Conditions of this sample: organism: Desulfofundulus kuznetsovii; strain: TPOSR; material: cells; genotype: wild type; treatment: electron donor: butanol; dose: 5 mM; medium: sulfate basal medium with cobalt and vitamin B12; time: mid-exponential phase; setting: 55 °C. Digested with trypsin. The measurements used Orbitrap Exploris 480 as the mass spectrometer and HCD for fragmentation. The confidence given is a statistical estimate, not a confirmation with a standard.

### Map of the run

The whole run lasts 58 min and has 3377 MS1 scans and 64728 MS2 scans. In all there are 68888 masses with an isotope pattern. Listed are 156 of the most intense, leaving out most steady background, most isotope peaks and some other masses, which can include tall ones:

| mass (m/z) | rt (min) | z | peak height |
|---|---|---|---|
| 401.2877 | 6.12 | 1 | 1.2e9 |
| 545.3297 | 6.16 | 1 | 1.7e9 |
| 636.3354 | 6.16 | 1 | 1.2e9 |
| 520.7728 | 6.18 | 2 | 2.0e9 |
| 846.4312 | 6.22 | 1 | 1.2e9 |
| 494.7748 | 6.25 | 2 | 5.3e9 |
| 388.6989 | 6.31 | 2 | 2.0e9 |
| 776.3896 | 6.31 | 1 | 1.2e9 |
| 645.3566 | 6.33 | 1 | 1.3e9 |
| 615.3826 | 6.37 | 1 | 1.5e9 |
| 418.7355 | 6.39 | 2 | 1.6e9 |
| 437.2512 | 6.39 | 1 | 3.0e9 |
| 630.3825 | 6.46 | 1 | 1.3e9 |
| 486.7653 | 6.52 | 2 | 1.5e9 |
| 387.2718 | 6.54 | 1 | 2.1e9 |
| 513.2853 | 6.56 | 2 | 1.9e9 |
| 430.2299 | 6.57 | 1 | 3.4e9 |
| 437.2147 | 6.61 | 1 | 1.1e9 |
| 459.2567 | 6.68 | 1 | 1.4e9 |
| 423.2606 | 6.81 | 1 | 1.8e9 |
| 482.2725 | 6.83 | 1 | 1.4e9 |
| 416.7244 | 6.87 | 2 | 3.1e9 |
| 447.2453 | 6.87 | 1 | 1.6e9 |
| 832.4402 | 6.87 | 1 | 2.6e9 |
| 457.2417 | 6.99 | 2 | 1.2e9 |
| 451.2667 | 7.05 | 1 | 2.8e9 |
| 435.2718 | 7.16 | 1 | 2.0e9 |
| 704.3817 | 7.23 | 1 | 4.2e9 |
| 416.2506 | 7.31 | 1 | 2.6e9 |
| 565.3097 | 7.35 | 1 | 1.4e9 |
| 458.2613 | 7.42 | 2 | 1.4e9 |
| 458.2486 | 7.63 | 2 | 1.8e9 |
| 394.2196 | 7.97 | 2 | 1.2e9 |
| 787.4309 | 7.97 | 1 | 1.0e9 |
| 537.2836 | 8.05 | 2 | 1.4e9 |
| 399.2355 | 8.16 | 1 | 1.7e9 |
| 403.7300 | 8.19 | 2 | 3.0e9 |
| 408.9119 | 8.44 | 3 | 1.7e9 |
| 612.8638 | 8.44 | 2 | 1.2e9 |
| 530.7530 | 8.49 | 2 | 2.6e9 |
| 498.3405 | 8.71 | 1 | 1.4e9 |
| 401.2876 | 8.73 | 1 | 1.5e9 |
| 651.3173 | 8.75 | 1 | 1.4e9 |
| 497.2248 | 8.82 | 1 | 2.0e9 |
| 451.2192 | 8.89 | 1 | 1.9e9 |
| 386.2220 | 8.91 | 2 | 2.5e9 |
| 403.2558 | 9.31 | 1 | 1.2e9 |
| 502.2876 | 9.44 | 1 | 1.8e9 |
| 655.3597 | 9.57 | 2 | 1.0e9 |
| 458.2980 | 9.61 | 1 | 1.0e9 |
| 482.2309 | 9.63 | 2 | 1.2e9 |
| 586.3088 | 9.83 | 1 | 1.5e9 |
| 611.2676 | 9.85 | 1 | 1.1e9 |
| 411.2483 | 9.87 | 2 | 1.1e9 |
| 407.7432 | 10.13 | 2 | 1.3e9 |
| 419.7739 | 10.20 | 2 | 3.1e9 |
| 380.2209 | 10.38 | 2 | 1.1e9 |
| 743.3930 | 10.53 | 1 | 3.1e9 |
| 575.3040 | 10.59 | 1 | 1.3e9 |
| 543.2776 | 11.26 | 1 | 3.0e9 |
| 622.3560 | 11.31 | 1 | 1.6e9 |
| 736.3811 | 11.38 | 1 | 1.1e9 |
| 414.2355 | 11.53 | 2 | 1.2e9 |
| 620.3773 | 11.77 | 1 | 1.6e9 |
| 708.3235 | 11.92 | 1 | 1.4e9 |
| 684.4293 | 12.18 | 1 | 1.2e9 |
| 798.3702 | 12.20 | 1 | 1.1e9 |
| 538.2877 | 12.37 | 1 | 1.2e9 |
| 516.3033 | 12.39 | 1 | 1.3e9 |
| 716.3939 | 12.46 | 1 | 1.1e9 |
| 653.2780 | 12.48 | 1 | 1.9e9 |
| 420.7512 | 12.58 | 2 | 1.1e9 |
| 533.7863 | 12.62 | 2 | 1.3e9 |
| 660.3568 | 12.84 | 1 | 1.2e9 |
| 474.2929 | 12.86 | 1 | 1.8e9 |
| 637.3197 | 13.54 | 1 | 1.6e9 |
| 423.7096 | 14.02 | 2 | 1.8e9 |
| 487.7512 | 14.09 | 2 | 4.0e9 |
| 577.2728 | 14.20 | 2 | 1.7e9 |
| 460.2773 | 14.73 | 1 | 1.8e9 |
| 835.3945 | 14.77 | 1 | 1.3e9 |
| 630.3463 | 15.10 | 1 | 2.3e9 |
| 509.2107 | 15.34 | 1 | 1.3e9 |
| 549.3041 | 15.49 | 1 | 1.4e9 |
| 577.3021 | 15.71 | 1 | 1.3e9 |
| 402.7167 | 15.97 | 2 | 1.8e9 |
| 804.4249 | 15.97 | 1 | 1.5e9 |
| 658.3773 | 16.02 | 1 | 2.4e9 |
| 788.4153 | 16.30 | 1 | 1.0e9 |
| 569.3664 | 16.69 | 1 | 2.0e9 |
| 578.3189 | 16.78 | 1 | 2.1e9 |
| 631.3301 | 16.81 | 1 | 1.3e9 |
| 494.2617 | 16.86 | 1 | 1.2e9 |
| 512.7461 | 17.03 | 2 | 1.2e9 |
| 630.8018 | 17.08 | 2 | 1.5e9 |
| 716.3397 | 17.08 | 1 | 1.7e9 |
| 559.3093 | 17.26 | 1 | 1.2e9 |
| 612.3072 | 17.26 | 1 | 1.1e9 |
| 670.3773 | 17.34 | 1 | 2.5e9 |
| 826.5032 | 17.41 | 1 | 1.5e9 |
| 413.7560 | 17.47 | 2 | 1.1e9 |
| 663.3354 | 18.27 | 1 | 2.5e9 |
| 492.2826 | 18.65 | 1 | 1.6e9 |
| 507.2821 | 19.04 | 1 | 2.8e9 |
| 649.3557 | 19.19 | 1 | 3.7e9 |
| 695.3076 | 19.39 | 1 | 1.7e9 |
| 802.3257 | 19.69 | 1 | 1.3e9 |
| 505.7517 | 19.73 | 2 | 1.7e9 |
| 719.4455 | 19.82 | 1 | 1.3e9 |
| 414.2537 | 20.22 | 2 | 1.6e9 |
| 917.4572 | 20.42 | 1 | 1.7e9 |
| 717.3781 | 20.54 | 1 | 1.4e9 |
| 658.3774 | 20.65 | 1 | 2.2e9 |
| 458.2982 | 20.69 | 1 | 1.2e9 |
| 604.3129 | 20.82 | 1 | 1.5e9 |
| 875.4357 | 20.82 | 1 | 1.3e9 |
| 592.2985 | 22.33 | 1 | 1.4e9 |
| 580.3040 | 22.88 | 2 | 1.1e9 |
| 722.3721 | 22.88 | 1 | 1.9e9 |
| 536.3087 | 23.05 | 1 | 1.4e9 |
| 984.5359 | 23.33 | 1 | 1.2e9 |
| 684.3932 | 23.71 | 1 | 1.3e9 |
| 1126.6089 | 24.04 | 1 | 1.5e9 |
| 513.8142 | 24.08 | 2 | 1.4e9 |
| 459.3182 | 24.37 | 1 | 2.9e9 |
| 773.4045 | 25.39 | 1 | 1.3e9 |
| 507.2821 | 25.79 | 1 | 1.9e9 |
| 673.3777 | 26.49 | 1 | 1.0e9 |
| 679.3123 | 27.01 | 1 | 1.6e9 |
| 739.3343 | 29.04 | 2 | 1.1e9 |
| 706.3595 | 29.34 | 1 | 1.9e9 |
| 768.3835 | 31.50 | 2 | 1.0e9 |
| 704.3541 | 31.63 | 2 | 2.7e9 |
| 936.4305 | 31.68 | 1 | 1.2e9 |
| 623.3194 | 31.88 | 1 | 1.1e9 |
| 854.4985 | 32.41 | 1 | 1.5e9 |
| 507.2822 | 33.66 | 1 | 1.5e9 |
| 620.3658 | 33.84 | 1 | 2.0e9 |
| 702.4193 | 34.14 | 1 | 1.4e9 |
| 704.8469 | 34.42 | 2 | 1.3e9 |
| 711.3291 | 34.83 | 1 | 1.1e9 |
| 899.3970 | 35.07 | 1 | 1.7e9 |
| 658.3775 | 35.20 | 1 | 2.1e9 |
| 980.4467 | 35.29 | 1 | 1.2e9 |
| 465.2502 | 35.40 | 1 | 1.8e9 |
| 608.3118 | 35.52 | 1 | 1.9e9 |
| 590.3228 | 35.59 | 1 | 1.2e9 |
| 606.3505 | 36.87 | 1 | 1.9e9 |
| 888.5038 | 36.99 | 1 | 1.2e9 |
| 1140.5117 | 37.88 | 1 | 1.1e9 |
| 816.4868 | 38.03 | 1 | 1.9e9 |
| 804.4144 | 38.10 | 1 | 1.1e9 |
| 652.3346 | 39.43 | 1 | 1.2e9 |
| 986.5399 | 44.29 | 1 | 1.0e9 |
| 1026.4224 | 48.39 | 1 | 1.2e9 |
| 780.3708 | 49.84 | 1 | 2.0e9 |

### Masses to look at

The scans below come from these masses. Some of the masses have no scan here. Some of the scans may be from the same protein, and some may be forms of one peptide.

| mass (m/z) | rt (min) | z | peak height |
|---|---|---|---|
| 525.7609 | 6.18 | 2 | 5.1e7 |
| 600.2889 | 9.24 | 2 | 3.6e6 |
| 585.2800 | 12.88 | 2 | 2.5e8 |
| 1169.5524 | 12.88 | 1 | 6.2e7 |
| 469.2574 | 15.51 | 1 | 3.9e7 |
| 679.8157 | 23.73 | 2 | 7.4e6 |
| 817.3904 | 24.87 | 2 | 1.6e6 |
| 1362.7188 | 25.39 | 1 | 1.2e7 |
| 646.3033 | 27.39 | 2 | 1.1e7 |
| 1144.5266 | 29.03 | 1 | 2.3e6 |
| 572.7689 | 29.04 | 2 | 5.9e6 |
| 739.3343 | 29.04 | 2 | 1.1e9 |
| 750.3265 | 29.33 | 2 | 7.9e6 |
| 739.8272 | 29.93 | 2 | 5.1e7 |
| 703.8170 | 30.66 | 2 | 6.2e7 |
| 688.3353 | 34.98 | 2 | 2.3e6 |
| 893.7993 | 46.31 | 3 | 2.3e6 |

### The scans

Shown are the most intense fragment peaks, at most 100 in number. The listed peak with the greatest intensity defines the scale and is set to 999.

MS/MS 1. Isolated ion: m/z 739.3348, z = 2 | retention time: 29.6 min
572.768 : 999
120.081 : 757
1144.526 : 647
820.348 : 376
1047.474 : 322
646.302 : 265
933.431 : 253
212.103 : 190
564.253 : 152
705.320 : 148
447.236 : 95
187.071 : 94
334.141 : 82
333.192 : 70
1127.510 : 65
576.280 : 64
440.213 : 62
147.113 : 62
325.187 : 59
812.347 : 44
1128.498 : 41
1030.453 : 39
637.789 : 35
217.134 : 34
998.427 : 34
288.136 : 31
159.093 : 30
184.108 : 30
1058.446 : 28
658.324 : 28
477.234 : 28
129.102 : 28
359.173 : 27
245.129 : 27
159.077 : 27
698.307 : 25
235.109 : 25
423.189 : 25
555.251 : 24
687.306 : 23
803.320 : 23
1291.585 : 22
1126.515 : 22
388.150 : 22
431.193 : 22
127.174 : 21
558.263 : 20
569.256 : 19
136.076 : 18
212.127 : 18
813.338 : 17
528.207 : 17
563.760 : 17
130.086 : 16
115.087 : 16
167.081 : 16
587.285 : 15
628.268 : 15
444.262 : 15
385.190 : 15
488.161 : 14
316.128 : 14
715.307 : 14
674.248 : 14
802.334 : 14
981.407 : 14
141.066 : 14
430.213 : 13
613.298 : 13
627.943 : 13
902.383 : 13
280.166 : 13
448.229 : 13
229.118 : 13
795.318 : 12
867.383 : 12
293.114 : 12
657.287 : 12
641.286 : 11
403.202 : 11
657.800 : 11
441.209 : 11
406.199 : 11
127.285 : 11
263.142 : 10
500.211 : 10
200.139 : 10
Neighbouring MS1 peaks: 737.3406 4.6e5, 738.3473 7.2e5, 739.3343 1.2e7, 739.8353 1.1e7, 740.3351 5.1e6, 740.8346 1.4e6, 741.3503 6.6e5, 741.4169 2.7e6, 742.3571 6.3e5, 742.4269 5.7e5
Sequences that fit: {"ADFPNLDEENWK": "confident"}
Protein: Adenylylsulfate reductase subunit A (SAMN02745219_03058, A0A1M6L506, Desulfofundulus thermosubterraneus)
Annotated peaks:
m/z 120.081: immonium F
m/z 129.102: y1-18
m/z 130.086: y1-17
m/z 147.113: y1
m/z 159.077: a2
m/z 159.093: immonium W
m/z 184.108: int(PN-28)
m/z 187.071: b2
m/z 212.103: int(PN)
m/z 217.134: int(FP-28)
m/z 229.118: int(LD)
m/z 245.129: int(FP)
m/z 316.128: b3-18
m/z 325.187: int(PNL)
m/z 333.192: y2
m/z 334.141: b3
m/z 359.173: int(FPN)
m/z 430.213: y3-17
m/z 431.193: b4
m/z 440.213: int(PNLD)
m/z 447.236: y3
m/z 488.161: int(DEEN)
m/z 528.207: b5-17
m/z 558.263: y4-18
m/z 563.760: y9-18^2+
m/z 564.253: y9-17^2+
m/z 569.256: int(PNLDE)
m/z 572.768: y9^2+
m/z 576.280: y4
m/z 637.789: y10-17^2+
m/z 646.302: y10^2+
m/z 658.324: b6
m/z 687.306: y5-18
m/z 705.320: y5
m/z 802.334: y6-18
m/z 803.320: y6-17
m/z 820.348: y6
m/z 902.383: b8
m/z 933.431: y7
m/z 1030.453: y8-17
m/z 1047.474: y8
m/z 1126.515: y9-18
m/z 1127.510: y9-17
m/z 1144.526: y9
m/z 1291.585: y10

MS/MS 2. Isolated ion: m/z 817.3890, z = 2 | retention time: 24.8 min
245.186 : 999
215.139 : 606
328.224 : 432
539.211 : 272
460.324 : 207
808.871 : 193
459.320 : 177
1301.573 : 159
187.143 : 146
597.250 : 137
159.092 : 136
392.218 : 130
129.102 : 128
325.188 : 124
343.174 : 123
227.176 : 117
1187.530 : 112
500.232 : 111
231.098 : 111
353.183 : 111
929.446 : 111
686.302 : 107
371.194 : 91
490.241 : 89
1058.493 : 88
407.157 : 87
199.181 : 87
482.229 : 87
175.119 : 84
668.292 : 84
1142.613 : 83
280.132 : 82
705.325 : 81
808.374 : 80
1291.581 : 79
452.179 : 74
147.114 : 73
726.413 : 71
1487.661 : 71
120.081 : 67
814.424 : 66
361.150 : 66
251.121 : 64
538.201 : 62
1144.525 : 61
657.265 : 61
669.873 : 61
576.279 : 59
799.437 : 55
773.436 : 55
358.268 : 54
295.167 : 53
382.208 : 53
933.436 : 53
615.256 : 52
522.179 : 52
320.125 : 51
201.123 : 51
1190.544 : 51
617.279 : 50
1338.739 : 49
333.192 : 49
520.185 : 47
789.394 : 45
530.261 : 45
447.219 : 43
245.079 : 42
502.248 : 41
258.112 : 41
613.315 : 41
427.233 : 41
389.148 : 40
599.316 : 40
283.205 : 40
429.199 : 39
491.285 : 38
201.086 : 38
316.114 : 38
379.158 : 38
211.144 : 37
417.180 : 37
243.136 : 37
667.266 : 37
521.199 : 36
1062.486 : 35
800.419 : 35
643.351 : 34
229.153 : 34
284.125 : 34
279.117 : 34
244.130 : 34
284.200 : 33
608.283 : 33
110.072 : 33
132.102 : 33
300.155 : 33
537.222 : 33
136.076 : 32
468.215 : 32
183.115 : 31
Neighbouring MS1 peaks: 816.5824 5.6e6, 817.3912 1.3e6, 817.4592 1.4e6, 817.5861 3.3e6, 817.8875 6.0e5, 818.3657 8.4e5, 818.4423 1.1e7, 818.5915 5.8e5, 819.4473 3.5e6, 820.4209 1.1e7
Compared with scan 1, this peptide measures about 156.11 Da heavier. Recurring here: scan 1's y1, y2, y4, y5, y7, y9 and y10. Shifted by that mass: that scan's b2 to 343.174 (b3 here), b3 to 490.241 (b4 here), b6 to 814.424 (b7 here), b8 to 1058.493 (b9 here).
Sequences that fit: {"RADFPNLDEENWK": "confident"}
Protein: Adenylylsulfate reductase subunit A (SAMN02745219_03058, A0A1M6L506, Desulfofundulus thermosubterraneus)
Annotated peaks:
m/z 120.081: immonium F
m/z 129.102: y1-18
m/z 147.114: y1
m/z 159.092: immonium W
m/z 333.192: y2
m/z 343.174: b3
m/z 490.241: b4
m/z 576.279: y4
m/z 705.325: y5
m/z 808.374: precursor-18^2+
m/z 808.871: precursor-17^2+
m/z 814.424: b7
m/z 929.446: b8
m/z 933.436: y7
m/z 1058.493: b9
m/z 1144.525: y9
m/z 1187.530: b10
m/z 1291.581: y10
m/z 1301.573: b11
m/z 1487.661: b12

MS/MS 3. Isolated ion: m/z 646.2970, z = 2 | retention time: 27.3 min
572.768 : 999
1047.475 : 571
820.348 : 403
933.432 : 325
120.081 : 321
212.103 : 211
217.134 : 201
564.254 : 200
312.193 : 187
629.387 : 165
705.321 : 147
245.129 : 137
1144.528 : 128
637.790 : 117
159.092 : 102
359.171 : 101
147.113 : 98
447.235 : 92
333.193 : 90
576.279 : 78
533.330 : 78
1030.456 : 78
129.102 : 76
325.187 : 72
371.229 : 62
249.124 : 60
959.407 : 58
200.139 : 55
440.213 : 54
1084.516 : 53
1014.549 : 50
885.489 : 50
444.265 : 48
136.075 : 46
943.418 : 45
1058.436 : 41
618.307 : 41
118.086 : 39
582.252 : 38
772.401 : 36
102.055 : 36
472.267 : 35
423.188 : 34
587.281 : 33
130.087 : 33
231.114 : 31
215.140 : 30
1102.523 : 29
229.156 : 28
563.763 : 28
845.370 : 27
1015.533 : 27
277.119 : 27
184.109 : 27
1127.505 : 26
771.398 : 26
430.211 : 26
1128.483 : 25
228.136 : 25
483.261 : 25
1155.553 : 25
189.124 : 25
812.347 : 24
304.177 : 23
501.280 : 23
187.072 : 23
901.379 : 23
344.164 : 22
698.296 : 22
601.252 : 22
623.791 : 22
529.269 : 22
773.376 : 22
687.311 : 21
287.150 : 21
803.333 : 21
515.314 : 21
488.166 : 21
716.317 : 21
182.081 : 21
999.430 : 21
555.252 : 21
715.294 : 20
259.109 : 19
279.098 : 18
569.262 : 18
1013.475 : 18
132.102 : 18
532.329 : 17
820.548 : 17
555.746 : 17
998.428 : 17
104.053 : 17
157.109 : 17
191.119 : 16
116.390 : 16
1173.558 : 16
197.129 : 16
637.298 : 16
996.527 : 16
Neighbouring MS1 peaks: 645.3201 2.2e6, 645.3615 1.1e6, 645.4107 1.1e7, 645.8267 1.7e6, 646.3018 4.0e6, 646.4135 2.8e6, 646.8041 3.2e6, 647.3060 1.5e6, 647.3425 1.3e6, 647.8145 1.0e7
Against scan 1, this peptide measures about 186.08 Da lighter. Shared peaks include that scan's y3, y4, y5, y6, y7, y8, y9 and y9^2+.
Sequences that fit: {"FPNLDEENWK": "fairly confident"}
Protein: Adenylylsulfate reductase subunit A (SAMN02745219_03058, A0A1M6L506, Desulfofundulus thermosubterraneus)
Annotated peaks:
m/z 102.055: immonium E
m/z 120.081: immonium F
m/z 129.102: y1-18
m/z 130.087: y1-17
m/z 147.113: y1
m/z 159.092: immonium W
m/z 184.109: int(PN-28)
m/z 200.139: int(NL-28)
m/z 212.103: int(PN)
m/z 217.134: a2
m/z 228.136: int(NL)
m/z 245.129: b2
m/z 325.187: int(PNL)
m/z 333.193: y2
m/z 359.171: b3
m/z 430.211: y3-17
m/z 440.213: int(PNLD)
m/z 447.235: y3
m/z 488.166: int(DEEN)
m/z 563.763: y9-18^2+
m/z 564.254: y9-17^2+
m/z 572.768: y9^2+
m/z 576.279: y4
m/z 587.281: b5
m/z 637.298: precursor-18^2+
m/z 637.790: precursor-17^2+
m/z 687.311: y5-18
m/z 698.296: int(PNLDEE)
m/z 705.321: y5
m/z 820.348: y6
m/z 845.370: b7
m/z 933.432: y7
m/z 959.407: b8
m/z 1030.456: y8-17
m/z 1047.475: y8
m/z 1127.505: y9-17
m/z 1144.528: y9

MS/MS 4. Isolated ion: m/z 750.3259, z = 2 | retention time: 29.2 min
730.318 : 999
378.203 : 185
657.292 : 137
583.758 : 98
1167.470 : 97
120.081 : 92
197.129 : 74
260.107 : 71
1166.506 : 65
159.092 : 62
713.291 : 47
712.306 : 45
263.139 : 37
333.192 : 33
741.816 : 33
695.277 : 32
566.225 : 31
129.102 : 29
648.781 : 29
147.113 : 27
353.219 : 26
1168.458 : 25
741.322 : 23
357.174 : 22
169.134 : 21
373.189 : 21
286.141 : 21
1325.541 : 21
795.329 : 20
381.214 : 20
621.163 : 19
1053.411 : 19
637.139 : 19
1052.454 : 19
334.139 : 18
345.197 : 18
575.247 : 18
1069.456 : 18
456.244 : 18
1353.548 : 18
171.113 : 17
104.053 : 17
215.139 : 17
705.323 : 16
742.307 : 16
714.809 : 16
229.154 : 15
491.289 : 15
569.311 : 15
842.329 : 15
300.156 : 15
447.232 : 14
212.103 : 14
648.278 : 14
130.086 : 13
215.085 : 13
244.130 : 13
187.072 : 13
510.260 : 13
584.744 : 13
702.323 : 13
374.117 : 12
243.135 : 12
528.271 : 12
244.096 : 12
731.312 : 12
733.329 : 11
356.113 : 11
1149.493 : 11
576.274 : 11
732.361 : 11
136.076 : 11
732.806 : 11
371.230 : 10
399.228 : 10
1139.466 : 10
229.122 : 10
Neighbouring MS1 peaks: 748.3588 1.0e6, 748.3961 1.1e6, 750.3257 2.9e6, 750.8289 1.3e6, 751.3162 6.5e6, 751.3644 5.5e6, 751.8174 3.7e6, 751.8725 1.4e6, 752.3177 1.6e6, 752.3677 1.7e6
Relative to scan 1, this peptide measures about 21.98 Da heavier. Shared peaks include that scan's b2, b3, y1, y2, y3, y4 and y5. Shifted by that mass, divided by the ion's charge: scan 1's y6 to 842.329, y8 to 1069.456, y9 to 1166.506, y9^2+ to 583.758, y10^2+ to 657.292.
Sequences that fit: {"ADFPNLDEENWK plus a sodium ion in place of a proton (+21.982 Da), site not determined": "fairly confident"}
Protein: Adenylylsulfate reductase subunit A (SAMN02745219_03058, A0A1M6L506, Desulfofundulus thermosubterraneus)
Annotated peaks:
m/z 120.081: immonium F
m/z 129.102: y1-18
m/z 130.086: y1-17
m/z 147.113: y1
m/z 159.092: immonium W
m/z 187.072: b2
m/z 333.192: y2
m/z 334.139: b3
m/z 447.232: y3
m/z 575.247: y9-17^2+
m/z 576.274: y4
m/z 583.758: y9^2+
m/z 648.278: y10-18^2+
m/z 648.781: y10-17^2+
m/z 657.292: y10^2+
m/z 705.323: y5
m/z 714.809: y11^2+
m/z 741.322: precursor-18^2+
m/z 741.816: precursor-17^2+
m/z 795.329: b7
m/z 842.329: y6
m/z 1053.411: b9
m/z 1069.456: y8
m/z 1139.466: a10
m/z 1149.493: y9-17
m/z 1166.506: y9
m/z 1167.470: b10
m/z 1325.541: a11
m/z 1353.548: b11

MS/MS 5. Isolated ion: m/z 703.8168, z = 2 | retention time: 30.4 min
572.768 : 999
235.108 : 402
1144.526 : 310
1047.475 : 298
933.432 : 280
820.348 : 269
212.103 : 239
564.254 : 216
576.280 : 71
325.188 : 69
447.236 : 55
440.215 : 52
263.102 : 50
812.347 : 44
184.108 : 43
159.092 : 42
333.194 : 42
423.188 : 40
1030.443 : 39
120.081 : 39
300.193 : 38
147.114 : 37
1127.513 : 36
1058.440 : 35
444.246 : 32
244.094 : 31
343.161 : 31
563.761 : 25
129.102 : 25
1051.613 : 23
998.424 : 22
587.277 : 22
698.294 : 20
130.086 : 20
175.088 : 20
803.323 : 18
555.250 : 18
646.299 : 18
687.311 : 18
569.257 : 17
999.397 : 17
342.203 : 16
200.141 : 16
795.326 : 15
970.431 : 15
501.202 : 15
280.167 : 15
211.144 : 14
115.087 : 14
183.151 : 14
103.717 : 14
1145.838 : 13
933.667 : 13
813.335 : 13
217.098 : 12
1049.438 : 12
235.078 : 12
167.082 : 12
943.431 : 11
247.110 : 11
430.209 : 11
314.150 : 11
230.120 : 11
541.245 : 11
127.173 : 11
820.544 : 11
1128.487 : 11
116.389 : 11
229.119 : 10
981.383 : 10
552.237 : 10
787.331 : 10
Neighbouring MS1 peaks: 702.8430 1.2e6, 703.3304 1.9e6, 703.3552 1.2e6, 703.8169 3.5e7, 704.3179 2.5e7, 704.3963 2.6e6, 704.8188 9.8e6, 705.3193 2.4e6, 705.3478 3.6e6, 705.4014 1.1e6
Compared with scan 1, the neutral mass is about 71.04 Da lighter. Shared peaks include that scan's y3, y4, y6, y7, y8, y9, y9^2+ and y10^2+. Shifted by that mass: that scan's b3 to 263.102 (b2 here), b6 to 587.277 (b5 here).
Sequences that fit: {"DFPNLDEENWK": "confident"}
Protein: Adenylylsulfate reductase subunit A (SAMN02745219_03058, A0A1M6L506, Desulfofundulus thermosubterraneus)
Annotated peaks:
m/z 120.081: immonium F
m/z 129.102: y1-18
m/z 130.086: y1-17
m/z 147.114: y1
m/z 159.092: immonium W
m/z 184.108: int(PN-28)
m/z 212.103: int(PN)
m/z 229.119: int(LD)
m/z 235.108: a2
m/z 244.094: int(EN)
m/z 263.102: b2
m/z 325.188: int(PNL)
m/z 333.194: y2
m/z 343.161: int(NLD)
m/z 430.209: y3-17
m/z 440.215: int(PNLD)
m/z 447.236: y3
m/z 563.761: y9-18^2+
m/z 564.254: y9-17^2+
m/z 569.257: int(PNLDE)
m/z 572.768: y9^2+
m/z 576.280: y4
m/z 587.277: b5
m/z 646.299: y10^2+
m/z 687.311: y5-18
m/z 803.323: y6-17
m/z 813.335: b7-18
m/z 820.348: y6
m/z 933.432: y7
m/z 1030.443: y8-17
m/z 1047.475: y8
m/z 1127.513: y9-17
m/z 1144.526: y9

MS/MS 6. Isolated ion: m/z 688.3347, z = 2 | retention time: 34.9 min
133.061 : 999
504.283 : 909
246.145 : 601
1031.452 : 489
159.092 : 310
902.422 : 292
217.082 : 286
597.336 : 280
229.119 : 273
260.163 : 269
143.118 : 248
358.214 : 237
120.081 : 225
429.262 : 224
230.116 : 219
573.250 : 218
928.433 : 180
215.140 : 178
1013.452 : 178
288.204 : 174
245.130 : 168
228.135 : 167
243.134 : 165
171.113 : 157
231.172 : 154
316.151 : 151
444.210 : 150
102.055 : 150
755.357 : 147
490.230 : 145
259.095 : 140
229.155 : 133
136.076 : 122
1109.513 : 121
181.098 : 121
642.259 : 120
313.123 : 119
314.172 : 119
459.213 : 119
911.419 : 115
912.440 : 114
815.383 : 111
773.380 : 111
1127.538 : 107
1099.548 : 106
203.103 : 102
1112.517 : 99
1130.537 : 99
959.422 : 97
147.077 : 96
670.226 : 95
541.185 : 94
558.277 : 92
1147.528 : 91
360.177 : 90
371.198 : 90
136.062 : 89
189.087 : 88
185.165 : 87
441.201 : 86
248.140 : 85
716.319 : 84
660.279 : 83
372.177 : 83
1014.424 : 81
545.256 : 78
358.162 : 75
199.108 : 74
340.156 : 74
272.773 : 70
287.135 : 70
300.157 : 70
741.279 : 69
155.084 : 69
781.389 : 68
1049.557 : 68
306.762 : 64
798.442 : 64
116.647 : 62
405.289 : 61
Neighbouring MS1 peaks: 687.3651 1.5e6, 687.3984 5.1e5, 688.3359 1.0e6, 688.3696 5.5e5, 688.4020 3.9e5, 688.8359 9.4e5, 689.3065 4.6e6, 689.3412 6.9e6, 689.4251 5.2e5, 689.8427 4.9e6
Sequences that fit: {"SEVQESLEEVLN": "confident"}
Protein: Amino acid/amide ABC transporter ATP-binding protein 2, HAAT family (SAMN02745219_00933, A0A1M6DIN8, Desulfofundulus thermosubterraneus)
Annotated peaks:
m/z 102.055: immonium E
m/z 133.061: y1
m/z 189.087: a2
m/z 217.082: b2
m/z 228.135: y2-18
m/z 229.119: y2-17
m/z 246.145: y2
m/z 316.151: b3
m/z 358.162: int(EEV)
m/z 372.177: int(LEE)
m/z 444.210: b4
m/z 545.256: a5
m/z 573.250: b5
m/z 660.279: b6
m/z 755.357: b7-18
m/z 773.380: b7
m/z 902.422: b8
m/z 1013.452: b9-18
m/z 1014.424: b9-17
m/z 1031.452: b9
m/z 1112.517: b10-18
m/z 1130.537: b10

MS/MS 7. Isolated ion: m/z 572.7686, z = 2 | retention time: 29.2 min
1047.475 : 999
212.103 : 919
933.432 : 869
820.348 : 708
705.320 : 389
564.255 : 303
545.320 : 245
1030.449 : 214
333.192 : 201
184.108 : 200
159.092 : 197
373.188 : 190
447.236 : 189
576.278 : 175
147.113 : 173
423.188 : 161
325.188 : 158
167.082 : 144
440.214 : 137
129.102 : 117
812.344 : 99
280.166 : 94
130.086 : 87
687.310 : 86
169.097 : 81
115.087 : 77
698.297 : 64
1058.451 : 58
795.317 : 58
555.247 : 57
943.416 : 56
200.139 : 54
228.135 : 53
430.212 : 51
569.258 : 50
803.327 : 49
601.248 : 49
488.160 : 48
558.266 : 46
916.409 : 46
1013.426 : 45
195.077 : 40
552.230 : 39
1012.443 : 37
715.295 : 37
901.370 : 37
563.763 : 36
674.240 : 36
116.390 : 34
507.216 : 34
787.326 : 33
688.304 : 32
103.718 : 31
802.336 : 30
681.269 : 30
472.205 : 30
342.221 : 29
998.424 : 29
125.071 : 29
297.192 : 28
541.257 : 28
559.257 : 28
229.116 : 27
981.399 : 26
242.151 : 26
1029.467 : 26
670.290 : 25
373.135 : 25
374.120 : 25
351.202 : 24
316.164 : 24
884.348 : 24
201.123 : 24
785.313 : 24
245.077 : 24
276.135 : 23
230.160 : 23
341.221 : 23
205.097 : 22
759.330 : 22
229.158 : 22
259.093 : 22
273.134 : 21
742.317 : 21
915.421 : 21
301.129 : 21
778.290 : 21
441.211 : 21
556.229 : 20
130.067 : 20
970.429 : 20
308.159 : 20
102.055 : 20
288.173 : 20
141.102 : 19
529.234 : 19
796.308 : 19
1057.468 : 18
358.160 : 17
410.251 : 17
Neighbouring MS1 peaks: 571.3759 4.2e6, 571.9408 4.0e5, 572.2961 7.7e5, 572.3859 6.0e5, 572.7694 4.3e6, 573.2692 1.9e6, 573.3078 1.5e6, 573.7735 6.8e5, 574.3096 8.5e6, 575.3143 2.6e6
Against scan 3, this peptide measures about 147.06 Da lighter. Shared peaks include that scan's y1, y2, y3, y4, y5, y6, y7 and y8. Moved by the same mass: that scan's b5 to 440.214 (b4 here), b7 to 698.297 (b6 here), b8 to 812.344 (b7 here).
Sequences that fit: {"PNLDEENWK": "confident"}
Protein: Adenylylsulfate reductase subunit A (SAMN02745219_03058, A0A1M6L506, Desulfofundulus thermosubterraneus)
Annotated peaks:
m/z 102.055: immonium E
m/z 129.102: y1-18
m/z 130.086: y1-17
m/z 147.113: y1
m/z 159.092: immonium W
m/z 184.108: a2
m/z 195.077: b2-17
m/z 200.139: int(NL-28)
m/z 212.103: b2
m/z 228.135: int(NL)
m/z 245.077: int(DE)
m/z 259.093: int(EE)
m/z 273.134: int(NW-28)
m/z 297.192: a3
m/z 301.129: int(NW)
m/z 308.159: b3-17
m/z 316.164: y2-17
m/z 325.188: b3
m/z 333.192: y2
m/z 358.160: int(LDE)
m/z 373.135: int(EEN)
m/z 374.120: int(DEE)
m/z 423.188: b4-17
m/z 430.212: y3-17
m/z 440.214: b4
m/z 447.236: y3
m/z 472.205: int(NLDE)
m/z 488.160: int(DEEN)
m/z 552.230: b5-17
m/z 558.266: y4-18
m/z 559.257: y4-17
m/z 563.763: precursor-18^2+
m/z 564.255: precursor-17^2+
m/z 569.258: b5
m/z 576.278: y4
m/z 681.269: b6-17
m/z 687.310: y5-18
m/z 698.297: b6
m/z 705.320: y5
m/z 795.317: b7-17
m/z 802.336: y6-18
m/z 803.327: y6-17
m/z 812.344: b7
m/z 820.348: y6
m/z 915.421: y7-18
m/z 916.409: y7-17
m/z 933.432: y7
m/z 970.429: a8
m/z 981.399: b8-17
m/z 998.424: b8
m/z 1029.467: y8-18
m/z 1030.449: y8-17
m/z 1047.475: y8

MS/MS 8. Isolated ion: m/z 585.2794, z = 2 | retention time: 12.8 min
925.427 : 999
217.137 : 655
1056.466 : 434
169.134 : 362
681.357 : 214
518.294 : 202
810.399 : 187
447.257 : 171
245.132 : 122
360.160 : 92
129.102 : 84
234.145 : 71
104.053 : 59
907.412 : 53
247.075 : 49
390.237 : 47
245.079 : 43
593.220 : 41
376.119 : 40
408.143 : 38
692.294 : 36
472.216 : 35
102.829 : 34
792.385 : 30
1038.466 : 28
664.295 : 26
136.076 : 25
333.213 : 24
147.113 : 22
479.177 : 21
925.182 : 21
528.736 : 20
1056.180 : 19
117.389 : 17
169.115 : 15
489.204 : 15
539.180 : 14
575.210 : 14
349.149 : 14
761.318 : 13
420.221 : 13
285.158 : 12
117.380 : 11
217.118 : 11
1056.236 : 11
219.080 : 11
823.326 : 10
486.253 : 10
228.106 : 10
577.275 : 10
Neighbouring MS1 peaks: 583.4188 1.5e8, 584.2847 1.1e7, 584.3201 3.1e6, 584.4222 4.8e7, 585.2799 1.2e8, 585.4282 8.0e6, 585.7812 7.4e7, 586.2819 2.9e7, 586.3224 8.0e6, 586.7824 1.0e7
Sequences that fit: {"IMDEYAGGVSK": "confident"}
Protein: Adenylylsulfate reductase subunit A (SAMN02745219_03058, A0A1M6L506, Desulfofundulus thermosubterraneus)
Annotated peaks:
m/z 104.053: immonium M
m/z 129.102: y1-18
m/z 136.076: immonium Y
m/z 147.113: y1
m/z 217.118: y2-17
m/z 217.137: a2
m/z 219.080: int(MD-28)
m/z 234.145: y2
m/z 245.079: int(DE)
m/z 245.132: b2
m/z 247.075: int(MD)
m/z 285.158: int(AGGV)
m/z 333.213: y3
m/z 349.149: int(YAGG)
m/z 360.160: b3
m/z 376.119: int(MDE)
m/z 390.237: y4
m/z 408.143: int(DEY)
m/z 447.257: y5
m/z 479.177: int(DEYA)
m/z 489.204: b4
m/z 518.294: y6
m/z 528.736: y10^2+
m/z 539.180: int(MDEY)
m/z 681.357: y7
m/z 792.385: y8-18
m/z 810.399: y8
m/z 907.412: y9-18
m/z 925.427: y9
m/z 1038.466: y10-18
m/z 1056.466: y10

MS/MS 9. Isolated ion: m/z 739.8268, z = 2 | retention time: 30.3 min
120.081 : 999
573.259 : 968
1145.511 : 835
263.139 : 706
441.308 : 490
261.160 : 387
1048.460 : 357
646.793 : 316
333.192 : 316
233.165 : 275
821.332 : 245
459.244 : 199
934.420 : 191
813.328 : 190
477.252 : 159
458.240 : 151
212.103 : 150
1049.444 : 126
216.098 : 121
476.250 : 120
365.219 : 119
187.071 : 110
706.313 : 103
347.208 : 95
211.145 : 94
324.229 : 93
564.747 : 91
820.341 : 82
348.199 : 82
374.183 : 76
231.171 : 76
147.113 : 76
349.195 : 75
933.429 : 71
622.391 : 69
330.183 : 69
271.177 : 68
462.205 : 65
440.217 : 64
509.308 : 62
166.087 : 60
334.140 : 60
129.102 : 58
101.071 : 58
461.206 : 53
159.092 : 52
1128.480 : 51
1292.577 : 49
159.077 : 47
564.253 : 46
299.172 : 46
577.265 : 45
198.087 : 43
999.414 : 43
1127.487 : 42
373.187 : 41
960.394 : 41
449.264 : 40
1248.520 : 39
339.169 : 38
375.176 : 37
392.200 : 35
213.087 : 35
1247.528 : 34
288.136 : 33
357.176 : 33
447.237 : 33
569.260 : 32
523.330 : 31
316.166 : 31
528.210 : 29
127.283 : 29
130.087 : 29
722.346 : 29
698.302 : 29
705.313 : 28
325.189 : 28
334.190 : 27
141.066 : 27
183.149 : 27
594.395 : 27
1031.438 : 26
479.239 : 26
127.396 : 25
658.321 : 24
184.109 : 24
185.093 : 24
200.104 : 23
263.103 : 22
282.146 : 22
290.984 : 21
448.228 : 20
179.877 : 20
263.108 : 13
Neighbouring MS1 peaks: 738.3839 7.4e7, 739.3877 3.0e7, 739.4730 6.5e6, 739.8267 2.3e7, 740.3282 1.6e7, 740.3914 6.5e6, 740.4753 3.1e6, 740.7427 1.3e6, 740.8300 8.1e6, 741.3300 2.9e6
Compared with scan 1, the neutral mass is about 0.98 Da heavier. The peaks in common include that scan's b2, b3, b6, y1 and y2. Shifted by that mass: that scan's y4 to 577.265, y6 to 821.332, y7 to 934.420, y8 to 1048.460, y9 to 1145.511.
Sequences that fit: {"ADFPNLDEEN[Deamidated]WK": "fairly confident"}
Protein: Adenylylsulfate reductase subunit A (SAMN02745219_03058, A0A1M6L506, Desulfofundulus thermosubterraneus)
Annotated peaks:
m/z 120.081: immonium F
m/z 129.102: y1-18
m/z 130.087: y1-17
m/z 147.113: y1
m/z 159.077: a2
m/z 159.092: immonium W
m/z 184.109: int(PN-28)
m/z 187.071: b2
m/z 212.103: int(PN)
m/z 263.103: int(DF)
m/z 316.166: y2-17
m/z 325.189: int(PNL)
m/z 333.192: y2
m/z 334.140: b3
m/z 440.217: int(PNLD)
m/z 528.210: b5-17
m/z 564.253: y9-18^2+
m/z 564.747: y9-17^2+
m/z 569.260: int(PNLDE)
m/z 573.259: y9^2+
m/z 577.265: y4
m/z 646.793: y10^2+
m/z 658.321: b6
m/z 698.302: int(PNLDEE)
m/z 821.332: y6
m/z 934.420: y7
m/z 1031.438: b9
m/z 1048.460: y8
m/z 1128.480: y9-17
m/z 1145.511: y9
m/z 1292.577: y10

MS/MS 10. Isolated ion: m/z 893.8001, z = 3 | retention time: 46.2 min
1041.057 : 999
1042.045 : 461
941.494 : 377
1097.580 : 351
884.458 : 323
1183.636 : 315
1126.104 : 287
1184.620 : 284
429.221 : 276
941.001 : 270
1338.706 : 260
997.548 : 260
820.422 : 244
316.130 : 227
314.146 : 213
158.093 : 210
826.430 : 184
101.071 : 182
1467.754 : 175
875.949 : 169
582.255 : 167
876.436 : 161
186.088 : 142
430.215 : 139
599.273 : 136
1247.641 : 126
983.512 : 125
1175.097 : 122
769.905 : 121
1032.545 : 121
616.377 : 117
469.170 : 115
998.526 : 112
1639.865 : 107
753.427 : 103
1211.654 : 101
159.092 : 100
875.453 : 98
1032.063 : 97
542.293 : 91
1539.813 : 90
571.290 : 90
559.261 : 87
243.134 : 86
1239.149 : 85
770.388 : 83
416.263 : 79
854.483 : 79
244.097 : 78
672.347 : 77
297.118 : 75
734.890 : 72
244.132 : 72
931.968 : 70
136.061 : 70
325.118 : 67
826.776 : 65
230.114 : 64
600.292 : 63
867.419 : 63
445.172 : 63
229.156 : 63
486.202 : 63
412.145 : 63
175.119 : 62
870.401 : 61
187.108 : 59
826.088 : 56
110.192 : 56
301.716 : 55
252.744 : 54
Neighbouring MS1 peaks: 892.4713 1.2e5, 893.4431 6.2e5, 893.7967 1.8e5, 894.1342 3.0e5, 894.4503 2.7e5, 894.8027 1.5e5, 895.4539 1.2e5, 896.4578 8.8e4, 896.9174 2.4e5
Sequences that fit: {"NAQDGISLIQTAEGALNETHSILQR": "confident"}
Protein: Flagellin (GFC01_04115, A0A6N7INB4, Desulfofundulus thermobenzoicus)
Annotated peaks:
m/z 101.071: immonium Q
m/z 158.093: a2
m/z 175.119: y1
m/z 186.088: b2
m/z 230.114: int(QT)
m/z 297.118: b3-17
m/z 314.146: b3
m/z 412.145: b4-17
m/z 416.263: y3
m/z 469.170: b5-17
m/z 486.202: b5
m/z 582.255: b6-17
m/z 599.273: b6
m/z 616.377: y5
m/z 753.427: y6
m/z 769.905: y14^2+
m/z 820.422: y15^2+
m/z 854.483: y7
m/z 875.453: y16-18^2+
m/z 875.949: y16-17^2+
m/z 884.458: y16^2+
m/z 941.001: y17^2+
m/z 983.512: y8
m/z 997.548: y18^2+
m/z 1032.063: y19-18^2+
m/z 1032.545: y19-17^2+
m/z 1041.057: y19^2+
m/z 1097.580: y9
m/z 1126.104: y21^2+
m/z 1175.097: y22-17^2+
m/z 1183.636: y22^2+
m/z 1239.149: y23-17^2+
m/z 1247.641: y23^2+
m/z 1338.706: y12
m/z 1467.754: y13
m/z 1639.865: y15

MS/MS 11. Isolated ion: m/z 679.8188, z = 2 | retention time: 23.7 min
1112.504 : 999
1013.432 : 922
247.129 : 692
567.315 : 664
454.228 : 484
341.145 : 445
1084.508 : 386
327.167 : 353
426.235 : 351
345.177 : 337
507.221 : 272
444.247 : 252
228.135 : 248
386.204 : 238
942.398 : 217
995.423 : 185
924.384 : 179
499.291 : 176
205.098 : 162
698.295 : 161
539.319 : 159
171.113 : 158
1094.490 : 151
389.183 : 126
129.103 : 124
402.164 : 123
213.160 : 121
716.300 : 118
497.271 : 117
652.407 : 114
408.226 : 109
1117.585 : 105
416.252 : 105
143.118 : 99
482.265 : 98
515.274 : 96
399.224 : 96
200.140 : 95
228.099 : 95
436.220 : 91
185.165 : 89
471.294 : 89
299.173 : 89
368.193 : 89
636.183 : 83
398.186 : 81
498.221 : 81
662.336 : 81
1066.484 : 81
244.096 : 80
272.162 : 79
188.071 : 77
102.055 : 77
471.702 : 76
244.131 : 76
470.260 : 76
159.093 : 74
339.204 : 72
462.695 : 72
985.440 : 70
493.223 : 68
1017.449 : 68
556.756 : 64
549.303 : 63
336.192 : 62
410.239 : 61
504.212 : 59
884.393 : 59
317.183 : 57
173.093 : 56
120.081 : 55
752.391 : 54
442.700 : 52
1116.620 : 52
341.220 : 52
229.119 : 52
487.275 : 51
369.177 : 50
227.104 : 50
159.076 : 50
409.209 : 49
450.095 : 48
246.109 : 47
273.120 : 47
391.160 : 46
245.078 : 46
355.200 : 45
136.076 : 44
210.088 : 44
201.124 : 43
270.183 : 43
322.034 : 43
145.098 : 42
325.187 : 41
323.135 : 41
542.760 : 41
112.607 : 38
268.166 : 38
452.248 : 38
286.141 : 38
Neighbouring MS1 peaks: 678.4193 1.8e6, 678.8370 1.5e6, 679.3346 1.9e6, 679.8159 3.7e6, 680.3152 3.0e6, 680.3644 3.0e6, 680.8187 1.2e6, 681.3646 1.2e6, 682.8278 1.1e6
Sequences that fit: {"DWEREPEAVLD": "tentative"}
Protein: D-alanine--D-alanine ligase (ddl, A0A1M4ZSA4, Desulfofundulus australicus), if the peptide is right
Annotated peaks:
m/z 102.055: immonium E
m/z 159.093: immonium W
m/z 229.119: y2-18
m/z 247.129: y2
m/z 399.224: y4-18
m/z 462.695: b7-18^2+
m/z 471.702: b7^2+
m/z 498.221: b8-18^2+
m/z 507.221: b8^2+
m/z 556.756: b9^2+
m/z 698.295: b5-18
m/z 716.300: b5
m/z 924.384: b7-18
m/z 942.398: b7
m/z 985.440: a8
m/z 995.423: b8-18
m/z 1013.432: b8
m/z 1084.508: a9
m/z 1094.490: b9-18
m/z 1112.504: b9

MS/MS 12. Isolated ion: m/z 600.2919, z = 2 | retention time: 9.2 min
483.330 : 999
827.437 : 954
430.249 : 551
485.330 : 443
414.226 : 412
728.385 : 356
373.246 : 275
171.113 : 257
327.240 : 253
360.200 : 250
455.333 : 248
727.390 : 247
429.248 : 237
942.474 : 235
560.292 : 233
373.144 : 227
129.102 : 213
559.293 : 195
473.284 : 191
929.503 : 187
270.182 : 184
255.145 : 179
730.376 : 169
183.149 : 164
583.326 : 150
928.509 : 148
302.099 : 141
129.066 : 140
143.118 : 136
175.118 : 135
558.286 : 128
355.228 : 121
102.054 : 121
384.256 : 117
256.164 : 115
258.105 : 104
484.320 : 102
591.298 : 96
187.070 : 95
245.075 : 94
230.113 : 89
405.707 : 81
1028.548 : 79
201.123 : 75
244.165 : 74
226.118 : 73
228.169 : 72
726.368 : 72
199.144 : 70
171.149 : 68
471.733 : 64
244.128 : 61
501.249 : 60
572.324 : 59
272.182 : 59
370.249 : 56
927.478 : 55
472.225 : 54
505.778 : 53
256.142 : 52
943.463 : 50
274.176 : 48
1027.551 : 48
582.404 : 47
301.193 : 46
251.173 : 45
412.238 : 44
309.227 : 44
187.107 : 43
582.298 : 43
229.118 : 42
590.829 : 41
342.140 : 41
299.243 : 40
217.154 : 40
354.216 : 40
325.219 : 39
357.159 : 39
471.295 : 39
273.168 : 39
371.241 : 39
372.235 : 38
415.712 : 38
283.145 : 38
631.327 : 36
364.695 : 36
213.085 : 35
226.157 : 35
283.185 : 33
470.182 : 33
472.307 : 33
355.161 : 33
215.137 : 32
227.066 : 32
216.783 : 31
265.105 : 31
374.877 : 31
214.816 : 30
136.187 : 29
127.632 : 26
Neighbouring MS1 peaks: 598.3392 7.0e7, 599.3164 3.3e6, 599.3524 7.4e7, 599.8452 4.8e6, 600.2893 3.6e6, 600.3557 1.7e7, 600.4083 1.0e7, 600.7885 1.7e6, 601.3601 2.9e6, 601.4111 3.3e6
Sequences that fit: {"AGEDPEQLGQR": "fairly confident"}
Protein: D-alanine--D-alanine ligase (ddl, A0A1M4ZSA4, Desulfofundulus australicus)
Annotated peaks:
m/z 102.054: immonium E
m/z 129.066: b2
m/z 175.118: y1
m/z 230.113: a3
m/z 258.105: b3
m/z 302.099: int(GED)
m/z 355.161: int(PEQ)
m/z 360.200: y3
m/z 405.707: y7-17^2+
m/z 414.226: y7^2+
m/z 470.182: b5
m/z 471.733: y8^2+
m/z 473.284: y4
m/z 730.376: y6
m/z 827.437: y7
m/z 942.474: y8

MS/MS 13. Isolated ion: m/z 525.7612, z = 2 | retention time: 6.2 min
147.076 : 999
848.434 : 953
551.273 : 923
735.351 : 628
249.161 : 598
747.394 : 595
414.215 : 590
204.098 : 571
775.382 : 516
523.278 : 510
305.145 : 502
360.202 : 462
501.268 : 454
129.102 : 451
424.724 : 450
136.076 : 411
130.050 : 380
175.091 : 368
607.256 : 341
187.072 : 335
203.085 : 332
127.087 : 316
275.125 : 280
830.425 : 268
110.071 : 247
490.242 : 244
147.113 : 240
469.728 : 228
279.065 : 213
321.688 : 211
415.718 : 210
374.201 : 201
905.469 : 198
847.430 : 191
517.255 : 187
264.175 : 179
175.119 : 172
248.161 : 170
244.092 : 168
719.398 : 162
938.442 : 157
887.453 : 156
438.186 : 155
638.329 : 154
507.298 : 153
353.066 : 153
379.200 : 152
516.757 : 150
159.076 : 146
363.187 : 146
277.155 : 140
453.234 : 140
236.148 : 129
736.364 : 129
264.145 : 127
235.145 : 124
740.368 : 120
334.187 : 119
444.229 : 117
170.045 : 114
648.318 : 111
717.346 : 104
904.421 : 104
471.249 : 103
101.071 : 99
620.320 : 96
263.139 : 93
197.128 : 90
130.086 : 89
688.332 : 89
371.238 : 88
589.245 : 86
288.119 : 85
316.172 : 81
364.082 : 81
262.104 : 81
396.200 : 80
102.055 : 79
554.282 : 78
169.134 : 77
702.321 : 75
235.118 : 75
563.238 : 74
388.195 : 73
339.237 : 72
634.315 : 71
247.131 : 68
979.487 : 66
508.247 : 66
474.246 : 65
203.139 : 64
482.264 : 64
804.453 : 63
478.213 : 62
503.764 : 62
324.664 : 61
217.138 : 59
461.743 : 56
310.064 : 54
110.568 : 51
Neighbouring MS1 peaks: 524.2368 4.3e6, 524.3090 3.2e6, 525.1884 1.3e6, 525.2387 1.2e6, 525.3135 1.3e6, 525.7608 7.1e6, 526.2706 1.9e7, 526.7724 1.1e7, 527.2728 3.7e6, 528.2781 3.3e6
Sequences that fit: {"AMLKEDSEK": "confident"}
Protein: Adenylylsulfate reductase subunit A (SAMN02745219_03058, A0A1M6L506, Desulfofundulus thermosubterraneus)
Annotated peaks:
m/z 102.055: immonium E
m/z 129.102: y1-18
m/z 130.086: y1-17
m/z 147.113: y1
m/z 175.091: a2
m/z 203.085: b2
m/z 316.172: b3
m/z 363.187: y3
m/z 415.718: y7-18^2+
m/z 424.724: y7^2+
m/z 478.213: y4
m/z 490.242: y8^2+
m/z 516.757: precursor-18^2+
m/z 517.255: precursor-18^2+ isotope
m/z 589.245: y5-18
m/z 607.256: y5
m/z 688.332: b6
m/z 717.346: y6-18
m/z 735.351: y6
m/z 830.425: y7-18
m/z 848.434: y7

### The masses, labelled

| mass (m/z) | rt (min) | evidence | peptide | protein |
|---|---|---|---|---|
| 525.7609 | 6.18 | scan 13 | AMLKEDSEK | Adenylylsulfate reductase subunit A (A0A1M6L506) |
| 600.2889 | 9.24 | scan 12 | AGEDPEQLGQR | ddl |
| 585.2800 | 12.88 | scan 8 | IMDEYAGGVSK | Adenylylsulfate reductase subunit A (A0A1M6L506) |
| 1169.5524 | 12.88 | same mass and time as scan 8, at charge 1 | IMDEYAGGVSK | Adenylylsulfate reductase subunit A (A0A1M6L506) |
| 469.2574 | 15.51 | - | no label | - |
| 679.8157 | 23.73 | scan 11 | DWEREPEAVLD (only a guess) | ddl, if the peptide is right |
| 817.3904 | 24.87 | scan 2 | RADFPNLDEENWK | Adenylylsulfate reductase subunit A (A0A1M6L506) |
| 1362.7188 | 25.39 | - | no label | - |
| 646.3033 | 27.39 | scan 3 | FPNLDEENWK | Adenylylsulfate reductase subunit A (A0A1M6L506) |
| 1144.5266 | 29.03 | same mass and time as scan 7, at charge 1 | PNLDEENWK | Adenylylsulfate reductase subunit A (A0A1M6L506) |
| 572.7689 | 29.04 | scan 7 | PNLDEENWK | Adenylylsulfate reductase subunit A (A0A1M6L506) |
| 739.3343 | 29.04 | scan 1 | ADFPNLDEENWK | Adenylylsulfate reductase subunit A (A0A1M6L506) |
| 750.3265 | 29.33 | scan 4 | ADFPNLDEENWK and a sodium ion in place of a proton (+21.982 Da), position not fixed by the fragments | Adenylylsulfate reductase subunit A (A0A1M6L506) |
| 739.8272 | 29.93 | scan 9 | ADFPNLDEEN[Deamidated]WK | Adenylylsulfate reductase subunit A (A0A1M6L506) |
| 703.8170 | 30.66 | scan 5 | DFPNLDEENWK | Adenylylsulfate reductase subunit A (A0A1M6L506) |
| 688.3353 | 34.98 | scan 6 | SEVQESLEEVLN | Amino acid/amide ABC transporter ATP-binding protein 2, HAAT family (A0A1M6DIN8) |
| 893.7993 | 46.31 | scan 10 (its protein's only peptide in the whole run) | NAQDGISLIQTAEGALNETHSILQR | Flagellin (A0A6N7INB4) (rests on one peptide) |

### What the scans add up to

- Scans 1, 2, 3, 4, 5, 7, 8, 9 and 13: 7 peptides of Adenylylsulfate reductase subunit A (SAMN02745219_03058, A0A1M6L506, Desulfofundulus thermosubterraneus). These scans cover residues 511-521, 538-546 and 589-601 of its 627 residues.